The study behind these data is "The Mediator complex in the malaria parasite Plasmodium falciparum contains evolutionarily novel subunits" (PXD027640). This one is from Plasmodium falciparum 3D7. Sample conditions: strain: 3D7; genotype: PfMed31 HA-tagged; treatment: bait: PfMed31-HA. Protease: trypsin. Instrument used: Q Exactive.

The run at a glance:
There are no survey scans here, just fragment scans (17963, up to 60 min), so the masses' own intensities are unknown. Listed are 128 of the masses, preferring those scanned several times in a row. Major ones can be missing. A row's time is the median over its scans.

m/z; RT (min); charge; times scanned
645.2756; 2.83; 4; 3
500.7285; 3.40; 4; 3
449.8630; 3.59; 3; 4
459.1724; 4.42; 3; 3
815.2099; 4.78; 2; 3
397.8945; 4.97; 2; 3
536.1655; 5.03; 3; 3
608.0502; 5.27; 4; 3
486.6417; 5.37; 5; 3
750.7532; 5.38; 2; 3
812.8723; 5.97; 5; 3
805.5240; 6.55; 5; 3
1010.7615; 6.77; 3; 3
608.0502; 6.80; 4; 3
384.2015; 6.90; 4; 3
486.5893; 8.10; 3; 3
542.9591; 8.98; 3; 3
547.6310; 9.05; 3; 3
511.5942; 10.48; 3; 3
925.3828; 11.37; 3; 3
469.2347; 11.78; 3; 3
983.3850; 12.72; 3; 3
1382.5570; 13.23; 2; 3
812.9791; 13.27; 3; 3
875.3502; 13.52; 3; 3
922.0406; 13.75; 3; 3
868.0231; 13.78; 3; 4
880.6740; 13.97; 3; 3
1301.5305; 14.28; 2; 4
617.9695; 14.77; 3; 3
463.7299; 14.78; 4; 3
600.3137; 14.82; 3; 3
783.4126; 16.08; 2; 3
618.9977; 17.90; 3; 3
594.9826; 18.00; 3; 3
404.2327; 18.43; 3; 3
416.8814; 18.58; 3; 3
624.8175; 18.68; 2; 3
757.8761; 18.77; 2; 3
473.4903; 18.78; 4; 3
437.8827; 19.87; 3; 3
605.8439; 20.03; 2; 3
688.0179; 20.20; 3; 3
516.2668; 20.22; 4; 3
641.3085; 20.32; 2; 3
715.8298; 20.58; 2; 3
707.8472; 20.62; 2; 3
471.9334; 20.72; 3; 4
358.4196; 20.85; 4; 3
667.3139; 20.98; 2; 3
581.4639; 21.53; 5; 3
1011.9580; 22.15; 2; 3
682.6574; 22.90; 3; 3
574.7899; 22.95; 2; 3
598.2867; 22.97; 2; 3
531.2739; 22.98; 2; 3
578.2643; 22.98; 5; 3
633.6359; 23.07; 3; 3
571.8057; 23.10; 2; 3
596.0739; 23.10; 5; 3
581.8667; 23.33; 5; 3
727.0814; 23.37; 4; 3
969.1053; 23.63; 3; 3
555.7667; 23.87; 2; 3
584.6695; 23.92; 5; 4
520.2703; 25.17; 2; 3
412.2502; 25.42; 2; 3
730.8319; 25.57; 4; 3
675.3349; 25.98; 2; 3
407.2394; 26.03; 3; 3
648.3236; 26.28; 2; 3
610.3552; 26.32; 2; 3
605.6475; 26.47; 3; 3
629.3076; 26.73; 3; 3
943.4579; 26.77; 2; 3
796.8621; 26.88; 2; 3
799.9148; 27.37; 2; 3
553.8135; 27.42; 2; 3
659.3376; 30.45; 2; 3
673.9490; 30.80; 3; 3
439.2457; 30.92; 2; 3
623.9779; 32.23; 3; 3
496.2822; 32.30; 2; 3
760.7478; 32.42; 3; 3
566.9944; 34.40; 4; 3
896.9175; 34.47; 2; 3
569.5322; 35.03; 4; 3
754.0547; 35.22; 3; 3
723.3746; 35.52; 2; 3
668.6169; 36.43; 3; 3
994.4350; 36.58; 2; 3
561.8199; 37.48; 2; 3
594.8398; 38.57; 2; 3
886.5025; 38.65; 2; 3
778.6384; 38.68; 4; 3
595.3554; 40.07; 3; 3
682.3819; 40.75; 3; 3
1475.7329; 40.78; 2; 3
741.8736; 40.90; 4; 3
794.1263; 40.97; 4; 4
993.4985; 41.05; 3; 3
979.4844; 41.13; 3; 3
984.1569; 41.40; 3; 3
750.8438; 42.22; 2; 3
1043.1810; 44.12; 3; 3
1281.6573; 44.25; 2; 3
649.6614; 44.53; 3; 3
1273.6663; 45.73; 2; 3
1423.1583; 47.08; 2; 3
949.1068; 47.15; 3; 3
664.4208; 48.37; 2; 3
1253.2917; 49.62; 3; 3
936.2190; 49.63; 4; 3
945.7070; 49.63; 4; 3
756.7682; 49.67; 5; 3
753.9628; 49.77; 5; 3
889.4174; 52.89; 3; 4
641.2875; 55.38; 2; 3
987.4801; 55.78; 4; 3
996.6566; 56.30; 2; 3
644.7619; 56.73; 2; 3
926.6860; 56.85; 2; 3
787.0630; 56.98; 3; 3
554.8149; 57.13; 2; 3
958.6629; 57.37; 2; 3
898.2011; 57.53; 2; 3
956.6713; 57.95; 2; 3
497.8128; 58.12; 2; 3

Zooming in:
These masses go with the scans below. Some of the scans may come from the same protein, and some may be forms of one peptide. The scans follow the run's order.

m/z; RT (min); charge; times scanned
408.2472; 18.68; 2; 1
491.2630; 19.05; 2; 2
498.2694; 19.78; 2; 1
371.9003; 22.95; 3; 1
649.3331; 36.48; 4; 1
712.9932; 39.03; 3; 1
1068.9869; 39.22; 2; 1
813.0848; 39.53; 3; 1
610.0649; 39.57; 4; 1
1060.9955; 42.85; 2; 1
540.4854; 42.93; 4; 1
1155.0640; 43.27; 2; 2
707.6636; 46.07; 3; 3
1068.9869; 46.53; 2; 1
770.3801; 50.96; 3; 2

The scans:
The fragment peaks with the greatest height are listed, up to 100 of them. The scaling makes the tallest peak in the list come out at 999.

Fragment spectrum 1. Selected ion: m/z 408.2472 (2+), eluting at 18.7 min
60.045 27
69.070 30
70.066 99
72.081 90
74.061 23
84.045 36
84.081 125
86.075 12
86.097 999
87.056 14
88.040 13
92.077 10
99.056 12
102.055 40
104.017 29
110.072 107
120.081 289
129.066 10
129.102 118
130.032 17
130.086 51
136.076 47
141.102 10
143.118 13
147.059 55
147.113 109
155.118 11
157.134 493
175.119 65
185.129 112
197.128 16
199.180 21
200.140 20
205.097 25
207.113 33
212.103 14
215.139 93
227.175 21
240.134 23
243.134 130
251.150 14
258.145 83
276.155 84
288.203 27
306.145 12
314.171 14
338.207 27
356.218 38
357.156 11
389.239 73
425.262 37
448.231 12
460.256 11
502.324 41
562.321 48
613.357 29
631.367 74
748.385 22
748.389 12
Interpretation: ALEILEK
Confidence in the match: 0.99
From: 60S ribosomal protein L11a, putative (PF3D7_0719600, Q8IBQ6)
Ion assignments:
y1 147.11
y2 276.16
y3 389.24
y4 502.32
y5 631.37
b2 185.13
b3 314.17
y1-H2O 129.10
y1-NH3 130.09
y2-H2O 258.15
y5-H2O 613.36
a2 157.13
IL-CO internal 199.18
LE-CO internal 215.14
IL internal 227.18
LE internal 243.13
LEI-H2O internal 338.21
LEI internal 356.22
E-H2O immonium 84.05
K-NH3 immonium 84.08
L/I immonium 86.10
E immonium 102.06

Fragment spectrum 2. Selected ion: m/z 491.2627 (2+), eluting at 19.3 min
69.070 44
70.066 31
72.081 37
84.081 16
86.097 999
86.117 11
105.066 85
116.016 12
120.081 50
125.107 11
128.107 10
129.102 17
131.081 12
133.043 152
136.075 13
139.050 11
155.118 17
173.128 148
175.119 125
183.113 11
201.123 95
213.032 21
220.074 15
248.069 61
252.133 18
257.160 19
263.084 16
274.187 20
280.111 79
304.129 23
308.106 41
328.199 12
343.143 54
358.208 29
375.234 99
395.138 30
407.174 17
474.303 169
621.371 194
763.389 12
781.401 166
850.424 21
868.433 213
Interpretation: ISC(+57.02)FVTVR
Confidence in the match: 0.99
From: 60S ribosomal protein L11a, putative (PF3D7_0719600, Q8IBQ6)
Ion assignments:
y1 175.12
y2 274.19
y3 375.23
y4 474.30
y5 621.37
y6 781.40
y7 868.43
b2 201.12
y2-NH3 257.16
y3-NH3 358.21
y6-H2O 763.39
y7-H2O 850.42
b2-H2O 183.11
b3-H2O 343.14
a2 173.13
SC(+57.02)-CO internal 220.07
SC(+57.02) internal 248.07
C(+57.02)F-CO internal 280.11
C(+57.02)F internal 308.11
SC(+57.02)F internal 395.14
C(+57.02)FV internal 407.17
V immonium 72.08
L/I immonium 86.10
F immonium 120.08
C(cam) immonium 133.04

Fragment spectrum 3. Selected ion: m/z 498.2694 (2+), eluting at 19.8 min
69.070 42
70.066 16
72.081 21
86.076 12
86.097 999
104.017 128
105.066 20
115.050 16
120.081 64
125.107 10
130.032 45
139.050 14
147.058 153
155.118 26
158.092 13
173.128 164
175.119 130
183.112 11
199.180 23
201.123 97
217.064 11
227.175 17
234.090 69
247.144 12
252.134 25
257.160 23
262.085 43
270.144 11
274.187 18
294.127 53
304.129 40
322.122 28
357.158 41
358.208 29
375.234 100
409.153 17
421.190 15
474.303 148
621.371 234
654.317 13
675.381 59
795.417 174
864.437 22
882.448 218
Relative to scan 2, this peptide measures about 14.01 Da heavier. Recurring here: that scan's b2, y1, y2, y3, y4 and y5. Shifted by that mass: that scan's y6 to 795.42, y7 to 882.45.
Interpretation: ISC(+71.04)FVTVR
Confidence in the match: 0.75
From: 60S ribosomal protein L11a, putative (PF3D7_0719600, Q8IBQ6), if the peptide is right
Ion assignments:
y1 175.12
y2 274.19
y3 375.23
y4 474.30
y5 621.37
y6 795.42
y7 882.45
b2 201.12
y1-NH3 158.09
y2-NH3 257.16
y3-NH3 358.21
y7-H2O 864.44
b2-H2O 183.11
b3-H2O 357.16
a2 173.13
SC(+71.04)-CO internal 234.09
FV internal 247.14
SC(+71.04) internal 262.09
C(+71.04)F-CO internal 294.13
C(+71.04)F internal 322.12
SC(+71.04)F internal 409.15
C(+71.04)FV internal 421.19
V immonium 72.08
L/I immonium 86.10
F immonium 120.08

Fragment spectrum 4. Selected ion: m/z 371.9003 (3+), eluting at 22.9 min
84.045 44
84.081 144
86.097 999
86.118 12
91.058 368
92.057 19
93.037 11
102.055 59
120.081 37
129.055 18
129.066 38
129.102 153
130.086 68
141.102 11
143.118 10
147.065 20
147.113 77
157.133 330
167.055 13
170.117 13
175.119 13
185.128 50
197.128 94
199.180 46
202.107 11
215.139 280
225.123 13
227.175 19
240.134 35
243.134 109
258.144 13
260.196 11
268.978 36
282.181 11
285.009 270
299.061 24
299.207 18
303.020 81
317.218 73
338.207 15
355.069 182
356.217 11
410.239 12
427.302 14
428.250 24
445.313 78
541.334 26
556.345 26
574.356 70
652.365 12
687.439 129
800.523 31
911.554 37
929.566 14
Compared with scan 1, this peptide measures about 298.20 Da heavier. Shared peaks include scan 1's b2 and y1. Shifted by that mass: scan 1's y2 to 574.36 (y5 here), y3 to 687.44 (y6 here), y4 to 800.52 (y7 here), y5 to 929.57 (y8 here).
Interpretation: ALEILEKGLK
Confidence in the match: 0.99
From: 60S ribosomal protein L11a, putative (PF3D7_0719600, Q8IBQ6)
Ion assignments:
y1 147.11
y2 260.20
y3 317.22
y4 445.31
y5 574.36
y6 687.44
y7 800.52
y8 929.57
b2 185.13
y1-H2O 129.10
y1-NH3 130.09
y3-H2O 299.21
y4-H2O 427.30
y5-H2O 556.35
y8-H2O 911.55
a2 157.13
IL-CO internal 199.18
LE-CO internal 215.14
LE-H2O internal 225.12
IL internal 227.18
EK-H2O internal 240.13
LE internal 243.13
EK internal 258.14
LEI-H2O internal 338.21
LEI internal 356.22
LEKG internal 428.25
E-H2O immonium 84.05
K-NH3 immonium 84.08
L/I immonium 86.10
E immonium 102.06

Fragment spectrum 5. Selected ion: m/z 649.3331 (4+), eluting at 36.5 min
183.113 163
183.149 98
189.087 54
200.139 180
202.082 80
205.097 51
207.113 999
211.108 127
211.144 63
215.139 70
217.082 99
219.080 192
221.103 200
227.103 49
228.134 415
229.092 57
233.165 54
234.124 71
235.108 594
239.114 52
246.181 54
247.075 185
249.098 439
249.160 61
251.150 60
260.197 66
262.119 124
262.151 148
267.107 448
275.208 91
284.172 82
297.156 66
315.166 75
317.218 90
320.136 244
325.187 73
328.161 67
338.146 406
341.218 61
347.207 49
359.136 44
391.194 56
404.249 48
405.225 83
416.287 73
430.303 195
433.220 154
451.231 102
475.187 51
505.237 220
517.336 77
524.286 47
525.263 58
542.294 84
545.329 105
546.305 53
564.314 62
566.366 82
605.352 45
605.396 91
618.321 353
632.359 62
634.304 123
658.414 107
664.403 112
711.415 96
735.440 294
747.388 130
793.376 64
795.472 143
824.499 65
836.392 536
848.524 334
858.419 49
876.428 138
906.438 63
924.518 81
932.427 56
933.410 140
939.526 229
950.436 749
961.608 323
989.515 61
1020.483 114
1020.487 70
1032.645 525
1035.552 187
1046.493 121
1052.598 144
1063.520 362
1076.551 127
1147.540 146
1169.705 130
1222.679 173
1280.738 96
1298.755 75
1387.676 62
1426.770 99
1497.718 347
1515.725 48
Interpretation: RKNFSDTGNFGFGIQEHIDLGIK isolated at M+1
Confidence in the match: 0.90
From: 60S ribosomal protein L11a, putative (PF3D7_0719600, Q8IBQ6)
Ion assignments:
y2 260.20
y3 317.22
y4 430.30
y5 545.33
y6 658.41
y7 795.47
y8 924.52
y11 1222.68
y13 1426.77
b8 906.44
b9 1020.49
y9-NH3 1035.55

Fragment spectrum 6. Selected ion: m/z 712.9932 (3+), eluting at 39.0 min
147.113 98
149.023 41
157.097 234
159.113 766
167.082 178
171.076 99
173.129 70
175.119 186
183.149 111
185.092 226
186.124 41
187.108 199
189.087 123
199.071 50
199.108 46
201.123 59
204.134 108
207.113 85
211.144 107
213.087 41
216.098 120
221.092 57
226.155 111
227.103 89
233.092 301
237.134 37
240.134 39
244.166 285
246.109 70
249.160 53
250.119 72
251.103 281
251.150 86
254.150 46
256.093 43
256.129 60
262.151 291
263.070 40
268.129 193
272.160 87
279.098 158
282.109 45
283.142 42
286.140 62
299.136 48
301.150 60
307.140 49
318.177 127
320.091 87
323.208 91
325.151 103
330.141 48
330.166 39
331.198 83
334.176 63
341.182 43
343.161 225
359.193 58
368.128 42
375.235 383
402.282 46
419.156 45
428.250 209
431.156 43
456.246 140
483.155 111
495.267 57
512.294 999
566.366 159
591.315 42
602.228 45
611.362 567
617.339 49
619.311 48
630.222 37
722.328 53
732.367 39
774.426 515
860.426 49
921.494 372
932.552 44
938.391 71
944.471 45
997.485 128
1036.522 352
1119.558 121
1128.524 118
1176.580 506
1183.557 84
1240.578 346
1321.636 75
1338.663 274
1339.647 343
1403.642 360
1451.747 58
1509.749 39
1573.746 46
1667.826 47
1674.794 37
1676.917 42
Interpretation: YDPSTGIYGM(+15.99)DFYVHLSR
Confidence in the match: 0.99
From: 60S ribosomal protein L11a, putative (PF3D7_0719600, Q8IBQ6)
Ion assignments:
y1 175.12
y2 262.15
y3 375.24
y4 512.29
y5 611.36
y6 774.43
y7 921.49
y8 1036.52
y9 1183.56
y10 1240.58
y11 1403.64
y13 1573.75
y14 1674.79
b2 279.10
y4-NH3 495.27
y9-CH4SO 1119.56
y10-CH4SO 1176.58
y11-CH4SO 1339.65
y13-CH4SO 1509.75
a2 251.10
STG internal 246.11
TGI-H2O internal 254.15
PST-H2O internal 268.13
TGI internal 272.16
PST internal 286.14
GM(+15.99)D internal 320.09
GIY internal 334.18
PSTG internal 343.16
STGI internal 359.19
YGM(+15.99) internal 368.13
PSTGI internal 456.25
YGM(+15.99)D internal 483.16
PSTGIY internal 619.31

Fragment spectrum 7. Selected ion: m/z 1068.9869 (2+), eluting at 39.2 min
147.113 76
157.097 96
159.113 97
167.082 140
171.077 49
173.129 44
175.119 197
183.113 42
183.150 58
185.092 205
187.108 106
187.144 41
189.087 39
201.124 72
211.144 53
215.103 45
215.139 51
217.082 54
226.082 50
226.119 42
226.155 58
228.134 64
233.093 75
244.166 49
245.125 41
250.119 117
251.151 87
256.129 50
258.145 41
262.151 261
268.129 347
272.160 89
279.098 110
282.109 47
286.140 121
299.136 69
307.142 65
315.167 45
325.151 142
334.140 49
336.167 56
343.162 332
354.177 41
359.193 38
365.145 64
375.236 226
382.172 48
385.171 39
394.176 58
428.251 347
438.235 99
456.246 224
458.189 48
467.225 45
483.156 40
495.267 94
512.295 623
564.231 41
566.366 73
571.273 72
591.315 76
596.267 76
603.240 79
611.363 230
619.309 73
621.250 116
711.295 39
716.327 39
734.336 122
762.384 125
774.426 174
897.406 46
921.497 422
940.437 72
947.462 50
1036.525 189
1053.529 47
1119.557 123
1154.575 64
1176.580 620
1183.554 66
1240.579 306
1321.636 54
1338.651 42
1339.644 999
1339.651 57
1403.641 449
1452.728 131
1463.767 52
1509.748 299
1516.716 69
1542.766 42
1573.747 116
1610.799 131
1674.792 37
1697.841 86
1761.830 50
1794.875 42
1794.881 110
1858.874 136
Same neutral mass as scan 6, in a different charge state and at about the same time. The peaks in common include that scan's y6, y7, y8, y9, y10, y11, y13 and y14.
Interpretation: YDPSTGIYGM(+15.99)DFYVHLSR
Confidence in the match: 0.99
From: 60S ribosomal protein L11a, putative (PF3D7_0719600, Q8IBQ6)
Ion assignments:
y1 175.12
y2 262.15
y3 375.24
y4 512.30
y5 611.36
y6 774.43
y7 921.50
y8 1036.53
y9 1183.55
y10 1240.58
y11 1403.64
y12 1516.72
y13 1573.75
y14 1674.79
y15 1761.83
y16 1858.87
b2 279.10
b5 564.23
b6 621.25
b7 734.34
b8 897.41
y2-NH3 245.13
y4-NH3 495.27
y9-CH4SO 1119.56
y10-CH4SO 1176.58
y11-CH4SO 1339.64
y12-CH4SO 1452.73
y13-CH4SO 1509.75
y14-CH4SO 1610.80
y16-CH4SO 1794.88
b6-H2O 603.24
b7-H2O 716.33
PST-H2O internal 268.13
TGI internal 272.16
PST internal 286.14
PSTG internal 343.16
STGI internal 359.19
PSTGI internal 456.25
YGM(+15.99)D internal 483.16
PSTGIY internal 619.31

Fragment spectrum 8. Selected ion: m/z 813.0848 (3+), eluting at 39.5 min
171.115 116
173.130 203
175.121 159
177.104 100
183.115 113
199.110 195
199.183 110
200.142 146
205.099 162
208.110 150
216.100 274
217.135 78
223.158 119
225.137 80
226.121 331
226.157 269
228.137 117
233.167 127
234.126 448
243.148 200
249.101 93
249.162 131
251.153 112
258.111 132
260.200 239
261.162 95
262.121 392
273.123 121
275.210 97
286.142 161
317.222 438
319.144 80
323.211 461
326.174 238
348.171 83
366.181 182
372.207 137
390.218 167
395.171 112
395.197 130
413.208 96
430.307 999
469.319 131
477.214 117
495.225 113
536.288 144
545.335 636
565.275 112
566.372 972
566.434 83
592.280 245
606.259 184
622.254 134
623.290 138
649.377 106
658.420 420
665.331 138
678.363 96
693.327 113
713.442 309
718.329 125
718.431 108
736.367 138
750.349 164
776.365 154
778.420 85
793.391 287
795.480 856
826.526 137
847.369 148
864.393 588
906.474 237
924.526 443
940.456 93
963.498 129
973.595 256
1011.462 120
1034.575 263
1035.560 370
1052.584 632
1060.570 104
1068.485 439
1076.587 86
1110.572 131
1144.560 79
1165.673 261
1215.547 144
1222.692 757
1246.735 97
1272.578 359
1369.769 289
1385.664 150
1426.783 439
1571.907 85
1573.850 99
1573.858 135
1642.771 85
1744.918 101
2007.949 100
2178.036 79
Interpretation: KNFSDTGNFGFGIQEHIDLGIK
Confidence in the match: 0.90
From: 60S ribosomal protein L11a, putative (PF3D7_0719600, Q8IBQ6)
Ion assignments:
y2 260.20
y3 317.22
y4 430.31
y5 545.34
y6 658.42
y7 795.48
y8 924.53
y9 1052.58
y10 1165.67
y11 1222.69
y12 1369.77
y13 1426.78
y14 1573.85
y16 1744.92
b2 243.15
b3 390.22
b5 592.28
b6 693.33
b7 750.35
b8 864.39
b9 1011.46
b10 1068.49
b11 1215.55
b12 1272.58
b13 1385.66
b15 1642.77
b18 2007.95
b20 2178.04
y9-H2O 1034.58
y9-NH3 1035.56
y14-H2O++ 778.42
b2-H2O 225.14
b2-NH3 226.12
b3-H2O 372.21
b8-NH3 847.37
a6 665.33
GI internal 171.12
FG-CO internal 177.10
FG internal 205.10
HI-CO internal 223.16
NF-CO internal 234.13
HI internal 251.15
QE internal 258.11
NF internal 262.12
TGN internal 273.12
DLG internal 286.14
GNF internal 319.14
HID internal 366.18
QEH internal 395.17
EHID internal 495.23

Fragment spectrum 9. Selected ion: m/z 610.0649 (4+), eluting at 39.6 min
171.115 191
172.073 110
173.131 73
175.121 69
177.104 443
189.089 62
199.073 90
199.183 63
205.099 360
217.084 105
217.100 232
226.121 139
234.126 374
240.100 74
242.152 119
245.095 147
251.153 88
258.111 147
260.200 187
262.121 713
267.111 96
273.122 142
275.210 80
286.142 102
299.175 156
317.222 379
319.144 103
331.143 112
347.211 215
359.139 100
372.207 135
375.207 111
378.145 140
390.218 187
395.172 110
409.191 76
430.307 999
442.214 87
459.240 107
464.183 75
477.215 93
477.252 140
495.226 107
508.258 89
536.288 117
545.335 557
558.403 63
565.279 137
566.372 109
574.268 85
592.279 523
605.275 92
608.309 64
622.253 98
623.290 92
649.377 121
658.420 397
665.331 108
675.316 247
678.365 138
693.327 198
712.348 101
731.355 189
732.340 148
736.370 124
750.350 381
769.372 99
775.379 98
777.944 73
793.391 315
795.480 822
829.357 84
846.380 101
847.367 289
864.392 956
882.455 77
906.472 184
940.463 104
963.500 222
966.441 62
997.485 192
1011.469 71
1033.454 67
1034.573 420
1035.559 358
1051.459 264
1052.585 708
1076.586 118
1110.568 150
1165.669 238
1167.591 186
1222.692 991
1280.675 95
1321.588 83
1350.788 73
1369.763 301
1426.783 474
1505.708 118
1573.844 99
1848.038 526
Same neutral mass as scan 8, in a different charge state and at about the same time. Shared peaks include that scan's y6, y7, y9, y10, y11, y12, y13 and y14.
Interpretation: KNFSDTGNFGFGIQEHIDLGIK
Confidence in the match: 0.90
From: 60S ribosomal protein L11a, putative (PF3D7_0719600, Q8IBQ6)
Ion assignments:
y2 260.20
y3 317.22
y4 430.31
y5 545.34
y6 658.42
y7 795.48
y9 1052.59
y10 1165.67
y11 1222.69
y12 1369.76
y13 1426.78
y14 1573.84
b3 390.22
b4 477.25
b5 592.28
b6 693.33
b7 750.35
b8 864.39
b9 1011.47
y9-H2O 1034.57
y9-NH3 1035.56
b2-NH3 226.12
b3-H2O 372.21
b4-H2O 459.24
b5-H2O 574.27
b6-H2O 675.32
b7-H2O 732.34
b8-H2O 846.38
b8-NH3 847.37
b10-NH3 1051.46
a6 665.33
GI internal 171.12
GN internal 172.07
FG-CO internal 177.10
DT-CO internal 189.09
DT-H2O internal 199.07
FG internal 205.10
DT internal 217.08
NF-CO internal 234.13
QE-H2O internal 240.10
IQ internal 242.15
HI internal 251.15
QE internal 258.11
NF internal 262.12
EH internal 267.11
TGN internal 273.12
DLG internal 286.14
GIQ internal 299.18
GNF internal 319.14
GFGI internal 375.21
QEH internal 395.17
FGFG internal 409.19
NFSD internal 464.18
EHID internal 495.23
IQEH internal 508.26

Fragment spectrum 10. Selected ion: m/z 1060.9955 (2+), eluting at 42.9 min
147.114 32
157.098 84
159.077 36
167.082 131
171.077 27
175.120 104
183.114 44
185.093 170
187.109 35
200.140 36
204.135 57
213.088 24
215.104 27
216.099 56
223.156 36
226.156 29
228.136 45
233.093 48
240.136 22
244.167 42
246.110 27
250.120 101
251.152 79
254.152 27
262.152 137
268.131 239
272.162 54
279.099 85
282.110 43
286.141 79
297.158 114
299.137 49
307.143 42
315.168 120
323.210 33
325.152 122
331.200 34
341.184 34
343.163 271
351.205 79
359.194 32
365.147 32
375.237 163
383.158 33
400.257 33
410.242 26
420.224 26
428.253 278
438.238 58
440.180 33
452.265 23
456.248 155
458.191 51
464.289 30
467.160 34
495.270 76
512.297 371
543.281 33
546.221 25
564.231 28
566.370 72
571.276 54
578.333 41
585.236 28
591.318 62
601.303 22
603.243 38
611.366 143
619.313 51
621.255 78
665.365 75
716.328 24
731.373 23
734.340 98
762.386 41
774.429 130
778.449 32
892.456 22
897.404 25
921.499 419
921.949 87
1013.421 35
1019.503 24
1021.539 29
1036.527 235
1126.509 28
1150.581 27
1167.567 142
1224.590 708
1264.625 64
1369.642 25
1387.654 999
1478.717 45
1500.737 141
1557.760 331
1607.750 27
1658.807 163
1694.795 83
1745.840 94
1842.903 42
Compared with scan 6, the neutral mass is about 15.98 Da lighter. Shared peaks include that scan's y1, y2, y3, y4, y5, y6, y7 and y8. Moved by the same mass: that scan's y9 to 1167.57, y10 to 1224.59, y11 to 1387.65, y13 to 1557.76, y14 to 1658.81.
Interpretation: YDPSTGIYGMDFYVHLSR
Confidence in the match: 0.99
From: 60S ribosomal protein L11a, putative (PF3D7_0719600, Q8IBQ6)
Ion assignments:
y1 175.12
y2 262.15
y3 375.24
y4 512.30
y5 611.37
y6 774.43
y7 921.50
y8 1036.53
y9 1167.57
y10 1224.59
y11 1387.65
y12 1500.74
y13 1557.76
y14 1658.81
y15 1745.84
y16 1842.90
y16++ 921.95
b2 279.10
b5 564.23
b6 621.26
b7 734.34
b8 897.40
y4-NH3 495.27
y8-NH3 1019.50
y11-H2O 1369.64
b5-H2O 546.22
b6-H2O 603.24
b7-H2O 716.33
PS-CO internal 157.10
TG internal 159.08
PS-H2O internal 167.08
PS internal 185.09
DP internal 213.09
HL-CO internal 223.16
STG internal 246.11
HL internal 251.15
TGI-H2O internal 254.15
PST-H2O internal 268.13
TGI internal 272.16
PST internal 286.14
PSTG internal 343.16
STGI internal 359.19
PSTGI internal 456.25
YGMD internal 467.16
PSTGIY internal 619.31

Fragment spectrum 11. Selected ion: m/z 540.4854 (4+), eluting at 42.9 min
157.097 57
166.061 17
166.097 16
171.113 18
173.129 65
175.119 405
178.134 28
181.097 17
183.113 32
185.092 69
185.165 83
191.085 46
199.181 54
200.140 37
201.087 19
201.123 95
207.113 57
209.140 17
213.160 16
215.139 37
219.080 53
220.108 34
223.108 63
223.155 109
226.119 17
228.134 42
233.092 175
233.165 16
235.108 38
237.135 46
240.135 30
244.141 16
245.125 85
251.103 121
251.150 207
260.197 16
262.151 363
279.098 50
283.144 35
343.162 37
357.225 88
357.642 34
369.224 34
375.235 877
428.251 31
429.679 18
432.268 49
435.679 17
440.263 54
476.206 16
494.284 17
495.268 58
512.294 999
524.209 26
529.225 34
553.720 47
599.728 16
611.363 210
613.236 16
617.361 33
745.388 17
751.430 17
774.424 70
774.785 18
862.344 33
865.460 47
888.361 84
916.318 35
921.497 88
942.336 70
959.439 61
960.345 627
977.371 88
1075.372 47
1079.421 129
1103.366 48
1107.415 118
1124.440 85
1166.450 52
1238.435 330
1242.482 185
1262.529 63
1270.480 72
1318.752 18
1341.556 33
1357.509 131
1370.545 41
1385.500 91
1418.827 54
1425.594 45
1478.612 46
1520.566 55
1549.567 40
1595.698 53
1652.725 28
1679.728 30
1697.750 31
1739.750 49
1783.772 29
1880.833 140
Compared with scan 10, the neutral mass is about 37.94 Da heavier. Recurring here: scan 10's b2, y1, y2, y3, y4, y5, y6 and y7. Shifted by that mass: that scan's y10 to 1262.53, y11 to 1425.59, y13 to 1595.70, y15 to 1783.77, y16 to 1880.83.
Interpretation: YDPSTGIYGMDFYVHLSR + a calcium ion in place of two protons (+37.947 Da) (site open)
Confidence in the match: 0.90
From: 60S ribosomal protein L11a, putative (PF3D7_0719600, Q8IBQ6)
Ion assignments:
y1 175.12
y2 262.15
y3 375.24
y4 512.29
y5 611.36
y6 774.42
y7 921.50
y10 1262.53
y11 1425.59
y13 1595.70
y15 1783.77
y16 1880.83
b2 279.10
b11 1238.44
b12 1385.50
y2-H2O 244.14
y2-NH3 245.13
y3-H2O 357.23
y4-H2O 494.28
y4-NH3 495.27
y8-NH3++ 529.23
y14-NH3 1679.73
a2 251.10
a12 1357.51
PS-CO internal 157.10
GI internal 171.11
LS-CO internal 173.13
LS-H2O internal 183.11
PS internal 185.09
LS internal 201.12
VH-CO internal 209.14
HL-CO internal 223.16
VH internal 237.14
HL internal 251.15
PSTG internal 343.16

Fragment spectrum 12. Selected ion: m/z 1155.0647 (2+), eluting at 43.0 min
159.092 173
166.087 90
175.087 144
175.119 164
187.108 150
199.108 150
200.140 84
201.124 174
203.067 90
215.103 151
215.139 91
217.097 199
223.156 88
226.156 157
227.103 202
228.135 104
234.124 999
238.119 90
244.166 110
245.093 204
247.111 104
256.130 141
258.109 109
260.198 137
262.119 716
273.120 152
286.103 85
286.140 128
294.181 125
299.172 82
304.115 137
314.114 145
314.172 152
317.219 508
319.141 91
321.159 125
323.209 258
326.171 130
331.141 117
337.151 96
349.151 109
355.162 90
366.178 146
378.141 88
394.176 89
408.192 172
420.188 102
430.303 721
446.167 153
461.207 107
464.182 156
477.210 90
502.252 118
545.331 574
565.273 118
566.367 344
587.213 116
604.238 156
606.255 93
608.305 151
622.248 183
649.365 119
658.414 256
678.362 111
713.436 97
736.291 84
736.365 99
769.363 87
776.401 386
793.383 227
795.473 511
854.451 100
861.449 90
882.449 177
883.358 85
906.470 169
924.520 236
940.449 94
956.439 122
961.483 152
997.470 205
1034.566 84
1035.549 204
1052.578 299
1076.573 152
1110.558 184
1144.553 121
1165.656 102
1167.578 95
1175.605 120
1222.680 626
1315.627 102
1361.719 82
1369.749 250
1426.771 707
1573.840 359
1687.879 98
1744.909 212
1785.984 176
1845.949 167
Relative to scan 9, the neutral mass is about 128.12 Da lighter. The peaks in common include that scan's y6, y7, y9, y10, y11, y12, y13 and y14. Shifted by that mass: scan 9's b7 to 622.25 (b6 here), b8 to 736.29 (b7 here), b9 to 883.36 (b8 here).
Interpretation: NFSDTGNFGFGIQEHIDLGIK
Confidence in the match: 0.99
From: 60S ribosomal protein L11a, putative (PF3D7_0719600, Q8IBQ6)
Ion assignments:
y2 260.20
y3 317.22
y4 430.30
y5 545.33
y6 658.41
y7 795.47
y8 924.52
y9 1052.58
y10 1165.66
y11 1222.68
y12 1369.75
y13 1426.77
y14 1573.84
y15 1687.88
y16 1744.91
y17 1845.95
b2 262.12
b3 349.15
b4 464.18
b6 622.25
b7 736.29
b8 883.36
y9-H2O 1034.57
y9-NH3 1035.55
b2-NH3 245.09
b3-H2O 331.14
b4-H2O 446.17
b6-H2O 604.24
a2 234.12
a3 321.16
SD internal 203.07
QE internal 258.11
TGN internal 273.12
SDT-H2O internal 286.10
DLG internal 286.14
GIQ internal 299.17
SDT internal 304.12
GNF internal 319.14
HID internal 366.18
TGNF internal 420.19

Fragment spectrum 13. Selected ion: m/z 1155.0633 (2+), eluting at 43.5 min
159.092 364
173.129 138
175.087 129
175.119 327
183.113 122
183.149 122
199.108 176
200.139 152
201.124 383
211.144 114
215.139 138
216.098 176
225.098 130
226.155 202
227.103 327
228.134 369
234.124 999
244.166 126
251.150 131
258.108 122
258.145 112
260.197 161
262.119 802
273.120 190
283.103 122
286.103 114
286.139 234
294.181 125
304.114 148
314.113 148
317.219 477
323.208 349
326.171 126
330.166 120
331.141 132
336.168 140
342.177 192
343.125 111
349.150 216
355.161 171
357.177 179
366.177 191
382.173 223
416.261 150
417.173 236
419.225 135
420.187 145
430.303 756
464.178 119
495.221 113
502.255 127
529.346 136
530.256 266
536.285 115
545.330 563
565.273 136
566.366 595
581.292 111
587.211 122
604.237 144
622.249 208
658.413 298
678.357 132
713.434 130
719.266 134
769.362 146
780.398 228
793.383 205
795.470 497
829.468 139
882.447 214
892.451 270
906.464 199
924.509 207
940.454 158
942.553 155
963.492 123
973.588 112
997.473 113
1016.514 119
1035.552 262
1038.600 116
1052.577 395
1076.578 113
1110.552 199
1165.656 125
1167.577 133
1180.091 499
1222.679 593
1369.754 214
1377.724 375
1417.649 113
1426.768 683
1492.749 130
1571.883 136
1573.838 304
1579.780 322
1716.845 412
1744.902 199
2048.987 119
Same precursor as scan 12. Shared peaks include scan 12's y8, y9, y10, y11, y12, y13, y14 and y16.
Interpretation: NFSDTGNFGFGIQEHIDLGIK
Confidence in the match: 0.99
From: 60S ribosomal protein L11a, putative (PF3D7_0719600, Q8IBQ6)
Ion assignments:
y2 260.20
y3 317.22
y4 430.30
y5 545.33
y6 658.41
y7 795.47
y8 924.51
y9 1052.58
y10 1165.66
y11 1222.68
y12 1369.75
y13 1426.77
y14 1573.84
y16 1744.90
b2 262.12
b3 349.15
b4 464.18
b6 622.25
y9-NH3 1035.55
b3-H2O 331.14
b6-H2O 604.24
b7-NH3 719.27
a2 234.12
TGN internal 273.12
SDT-H2O internal 286.10
DLG internal 286.14
SDT internal 304.11
HID internal 366.18
TGNF internal 420.19
EHID internal 495.22

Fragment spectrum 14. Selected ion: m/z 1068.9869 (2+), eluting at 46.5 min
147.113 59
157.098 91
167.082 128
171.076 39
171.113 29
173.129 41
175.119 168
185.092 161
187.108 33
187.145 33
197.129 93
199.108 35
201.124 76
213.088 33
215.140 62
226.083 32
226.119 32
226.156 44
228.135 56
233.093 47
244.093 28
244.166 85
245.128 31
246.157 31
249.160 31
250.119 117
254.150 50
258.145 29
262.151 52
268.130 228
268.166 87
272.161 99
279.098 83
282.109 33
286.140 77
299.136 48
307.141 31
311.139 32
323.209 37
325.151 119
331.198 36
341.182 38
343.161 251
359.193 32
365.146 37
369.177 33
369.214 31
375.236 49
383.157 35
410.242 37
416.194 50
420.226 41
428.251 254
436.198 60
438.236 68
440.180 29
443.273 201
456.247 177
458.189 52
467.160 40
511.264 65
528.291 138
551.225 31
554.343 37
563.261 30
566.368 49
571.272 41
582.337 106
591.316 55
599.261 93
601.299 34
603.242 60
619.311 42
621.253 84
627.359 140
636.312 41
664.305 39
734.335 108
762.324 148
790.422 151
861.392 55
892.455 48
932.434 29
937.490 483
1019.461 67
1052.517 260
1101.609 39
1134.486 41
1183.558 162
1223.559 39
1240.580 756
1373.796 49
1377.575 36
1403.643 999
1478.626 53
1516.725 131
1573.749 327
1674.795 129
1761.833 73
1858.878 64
The same precursor as scan 7, but 7 min later. A modification may sit on another residue here, which would move the fragments between the two sites. The peaks in common include scan 7's y9, y10, y11, y12, y13, y14, y15 and y16.
Interpretation: YDPSTGIYGMDFYVH(+15.99)LSR
Confidence in the match: 0.99
From: 60S ribosomal protein L11a, putative (PF3D7_0719600, Q8IBQ6)
Ion assignments:
y1 175.12
y2 262.15
y3 375.24
y4 528.29
y5 627.36
y6 790.42
y7 937.49
y8 1052.52
y9 1183.56
y10 1240.58
y11 1403.64
y12 1516.73
y13 1573.75
y14 1674.80
y15 1761.83
y16 1858.88
b2 279.10
b6 621.25
b7 734.34
y2-NH3 245.13
y4-NH3 511.26
y10-NH3 1223.56
b6-H2O 603.24
PS-CO internal 157.10
PS-H2O internal 167.08
GI internal 171.11
LS-CO internal 173.13
PS internal 185.09
LS internal 201.12
DP internal 213.09
TGI-H2O internal 254.15
PST-H2O internal 268.13
TGI internal 272.16
PST internal 286.14
FY internal 311.14
PSTG internal 343.16
STGI internal 359.19
YVH(+15.99) internal 416.19
PSTGI internal 456.25
YGMD internal 467.16
FYVH(+15.99) internal 563.26
PSTGIY internal 619.31

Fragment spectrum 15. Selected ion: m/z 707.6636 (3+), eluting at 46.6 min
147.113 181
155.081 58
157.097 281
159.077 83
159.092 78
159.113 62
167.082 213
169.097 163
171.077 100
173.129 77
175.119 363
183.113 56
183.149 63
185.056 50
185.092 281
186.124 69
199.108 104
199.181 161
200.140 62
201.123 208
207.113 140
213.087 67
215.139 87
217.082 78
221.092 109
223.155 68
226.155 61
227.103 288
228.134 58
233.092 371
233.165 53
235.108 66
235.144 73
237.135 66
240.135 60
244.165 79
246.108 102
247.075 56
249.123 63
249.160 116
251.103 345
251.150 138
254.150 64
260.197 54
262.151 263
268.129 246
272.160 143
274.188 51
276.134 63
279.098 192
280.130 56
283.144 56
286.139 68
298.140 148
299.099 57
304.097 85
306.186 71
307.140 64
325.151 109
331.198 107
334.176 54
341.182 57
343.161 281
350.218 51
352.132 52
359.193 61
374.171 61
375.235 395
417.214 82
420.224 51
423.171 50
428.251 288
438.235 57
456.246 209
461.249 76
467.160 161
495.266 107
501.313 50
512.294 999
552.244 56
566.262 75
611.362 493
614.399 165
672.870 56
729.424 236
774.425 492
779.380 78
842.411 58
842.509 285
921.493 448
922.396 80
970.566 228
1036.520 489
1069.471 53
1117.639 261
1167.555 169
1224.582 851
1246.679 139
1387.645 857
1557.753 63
Same neutral mass as scan 10, in a different charge state, but 4 min later. The peaks in common include that scan's y5, y6, y7, y8, y9, y10, y11 and y13.
Interpretation: YDPSTGIYGMDFYVHLSR
Confidence in the match: 0.99
From: 60S ribosomal protein L11a, putative (PF3D7_0719600, Q8IBQ6)
Ion assignments:
y1 175.12
y2 262.15
y3 375.24
y4 512.29
y5 611.36
y5++ 306.19
y6 774.43
y7 921.49
y7++ 461.25
y8 1036.52
y9 1167.56
y10 1224.58
y11 1387.65
y13 1557.75
y13++ 779.38
b2 279.10
y4-NH3 495.27
a2 251.10
PS-CO internal 157.10
TG internal 159.08
PS-H2O internal 167.08
LS-CO internal 173.13
LS-H2O internal 183.11
PS internal 185.09
LS internal 201.12
DP internal 213.09
YG internal 221.09
HL-CO internal 223.16
VH internal 237.14
STG internal 246.11
MD internal 247.08
HL internal 251.15
TGI-H2O internal 254.15
PST-H2O internal 268.13
TGI internal 272.16
PST internal 286.14
GMD internal 304.10
GIY internal 334.18
PSTG internal 343.16
VHL internal 350.22
YGM internal 352.13
STGI internal 359.19
PSTGI internal 456.25
YGMD internal 467.16

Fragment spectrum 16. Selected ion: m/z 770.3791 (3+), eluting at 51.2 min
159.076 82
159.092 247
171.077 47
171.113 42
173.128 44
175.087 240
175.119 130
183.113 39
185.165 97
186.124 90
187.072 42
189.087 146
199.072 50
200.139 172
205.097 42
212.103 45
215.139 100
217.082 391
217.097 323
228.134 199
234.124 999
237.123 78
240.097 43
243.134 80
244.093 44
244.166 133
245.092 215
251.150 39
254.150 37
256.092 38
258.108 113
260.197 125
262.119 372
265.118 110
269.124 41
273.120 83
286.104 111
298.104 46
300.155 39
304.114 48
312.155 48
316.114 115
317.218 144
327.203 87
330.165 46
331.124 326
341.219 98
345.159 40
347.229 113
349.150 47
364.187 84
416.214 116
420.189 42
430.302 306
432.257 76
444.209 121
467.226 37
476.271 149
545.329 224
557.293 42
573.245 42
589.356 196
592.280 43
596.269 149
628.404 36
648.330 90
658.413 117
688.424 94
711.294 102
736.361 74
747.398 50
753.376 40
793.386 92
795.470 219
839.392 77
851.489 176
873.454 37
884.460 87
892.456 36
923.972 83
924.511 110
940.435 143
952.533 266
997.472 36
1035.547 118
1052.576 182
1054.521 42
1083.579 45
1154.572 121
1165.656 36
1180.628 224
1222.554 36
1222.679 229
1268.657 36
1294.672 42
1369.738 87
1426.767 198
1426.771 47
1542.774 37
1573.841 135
Same neutral mass as scan 12, at another charge, but 8 min later. Shared peaks include scan 12's y7, y8, y9, y10, y11, y12, y13 and y14.
Interpretation: NFSDTGNFGFGIQEHIDLGIK
Confidence in the match: 0.99
From: 60S ribosomal protein L11a, putative (PF3D7_0719600, Q8IBQ6)
Ion assignments:
y2 260.20
y3 317.22
y4 430.30
y5 545.33
y6 658.41
y7 795.47
y8 924.51
y9 1052.58
y10 1165.66
y11 1222.68
y12 1369.74
y13 1426.77
y14 1573.84
b2 262.12
b3 349.15
y9-NH3 1035.55
b2-NH3 245.09
a2 234.12
TGN internal 273.12
SDT-H2O internal 286.10
SDT internal 304.11
TGNF internal 420.19
Apparently also in the isolation window: EGELVFGVAHIFASFNDTFIHVTDLSGR (4+, m/z 770.39): y1 175.12, b2 187.07, b3 316.11, y4 432.26, y6 648.33, y7 747.40, y8 884.46

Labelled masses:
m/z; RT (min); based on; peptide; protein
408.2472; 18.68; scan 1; ALEILEK; 60S ribosomal protein L11a, putative (Q8IBQ6)
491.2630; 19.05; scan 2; ISC(+57.02)FVTVR; 60S ribosomal protein L11a, putative (Q8IBQ6)
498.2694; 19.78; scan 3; ISC(+71.04)FVTVR (uncertain); 60S ribosomal protein L11a, putative (Q8IBQ6), if the peptide is right
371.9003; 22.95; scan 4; ALEILEKGLK; 60S ribosomal protein L11a, putative (Q8IBQ6)
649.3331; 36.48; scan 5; RKNFSDTGNFGFGIQEHIDLGIK isolated at M+1; 60S ribosomal protein L11a, putative (Q8IBQ6)
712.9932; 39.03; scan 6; YDPSTGIYGM(+15.99)DFYVHLSR; 60S ribosomal protein L11a, putative (Q8IBQ6)
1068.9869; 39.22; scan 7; YDPSTGIYGM(+15.99)DFYVHLSR; 60S ribosomal protein L11a, putative (Q8IBQ6)
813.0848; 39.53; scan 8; KNFSDTGNFGFGIQEHIDLGIK; 60S ribosomal protein L11a, putative (Q8IBQ6)
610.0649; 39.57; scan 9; KNFSDTGNFGFGIQEHIDLGIK; 60S ribosomal protein L11a, putative (Q8IBQ6)
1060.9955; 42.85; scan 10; YDPSTGIYGMDFYVHLSR; 60S ribosomal protein L11a, putative (Q8IBQ6)
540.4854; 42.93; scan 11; YDPSTGIYGMDFYVHLSR plus a calcium ion in place of two protons (+37.947 Da), site not determined; 60S ribosomal protein L11a, putative (Q8IBQ6)
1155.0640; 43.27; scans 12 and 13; NFSDTGNFGFGIQEHIDLGIK; 60S ribosomal protein L11a, putative (Q8IBQ6)
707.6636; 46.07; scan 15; YDPSTGIYGMDFYVHLSR; 60S ribosomal protein L11a, putative (Q8IBQ6)
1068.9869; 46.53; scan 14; YDPSTGIYGMDFYVH(+15.99)LSR; 60S ribosomal protein L11a, putative (Q8IBQ6)
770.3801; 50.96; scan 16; NFSDTGNFGFGIQEHIDLGIK; 60S ribosomal protein L11a, putative (Q8IBQ6)

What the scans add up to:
- Scans 1, 2, 4, 5, 6, 7, 8, 9, 10, 11, 12, 13, 14, 15 and 16: 7 peptides of 60S ribosomal protein L11a, putative (PF3D7_0719600, Q8IBQ6). These scans cover residues 65-72, 76-85 and 93-133 of its 173 residues. Scan 3 may belong here too.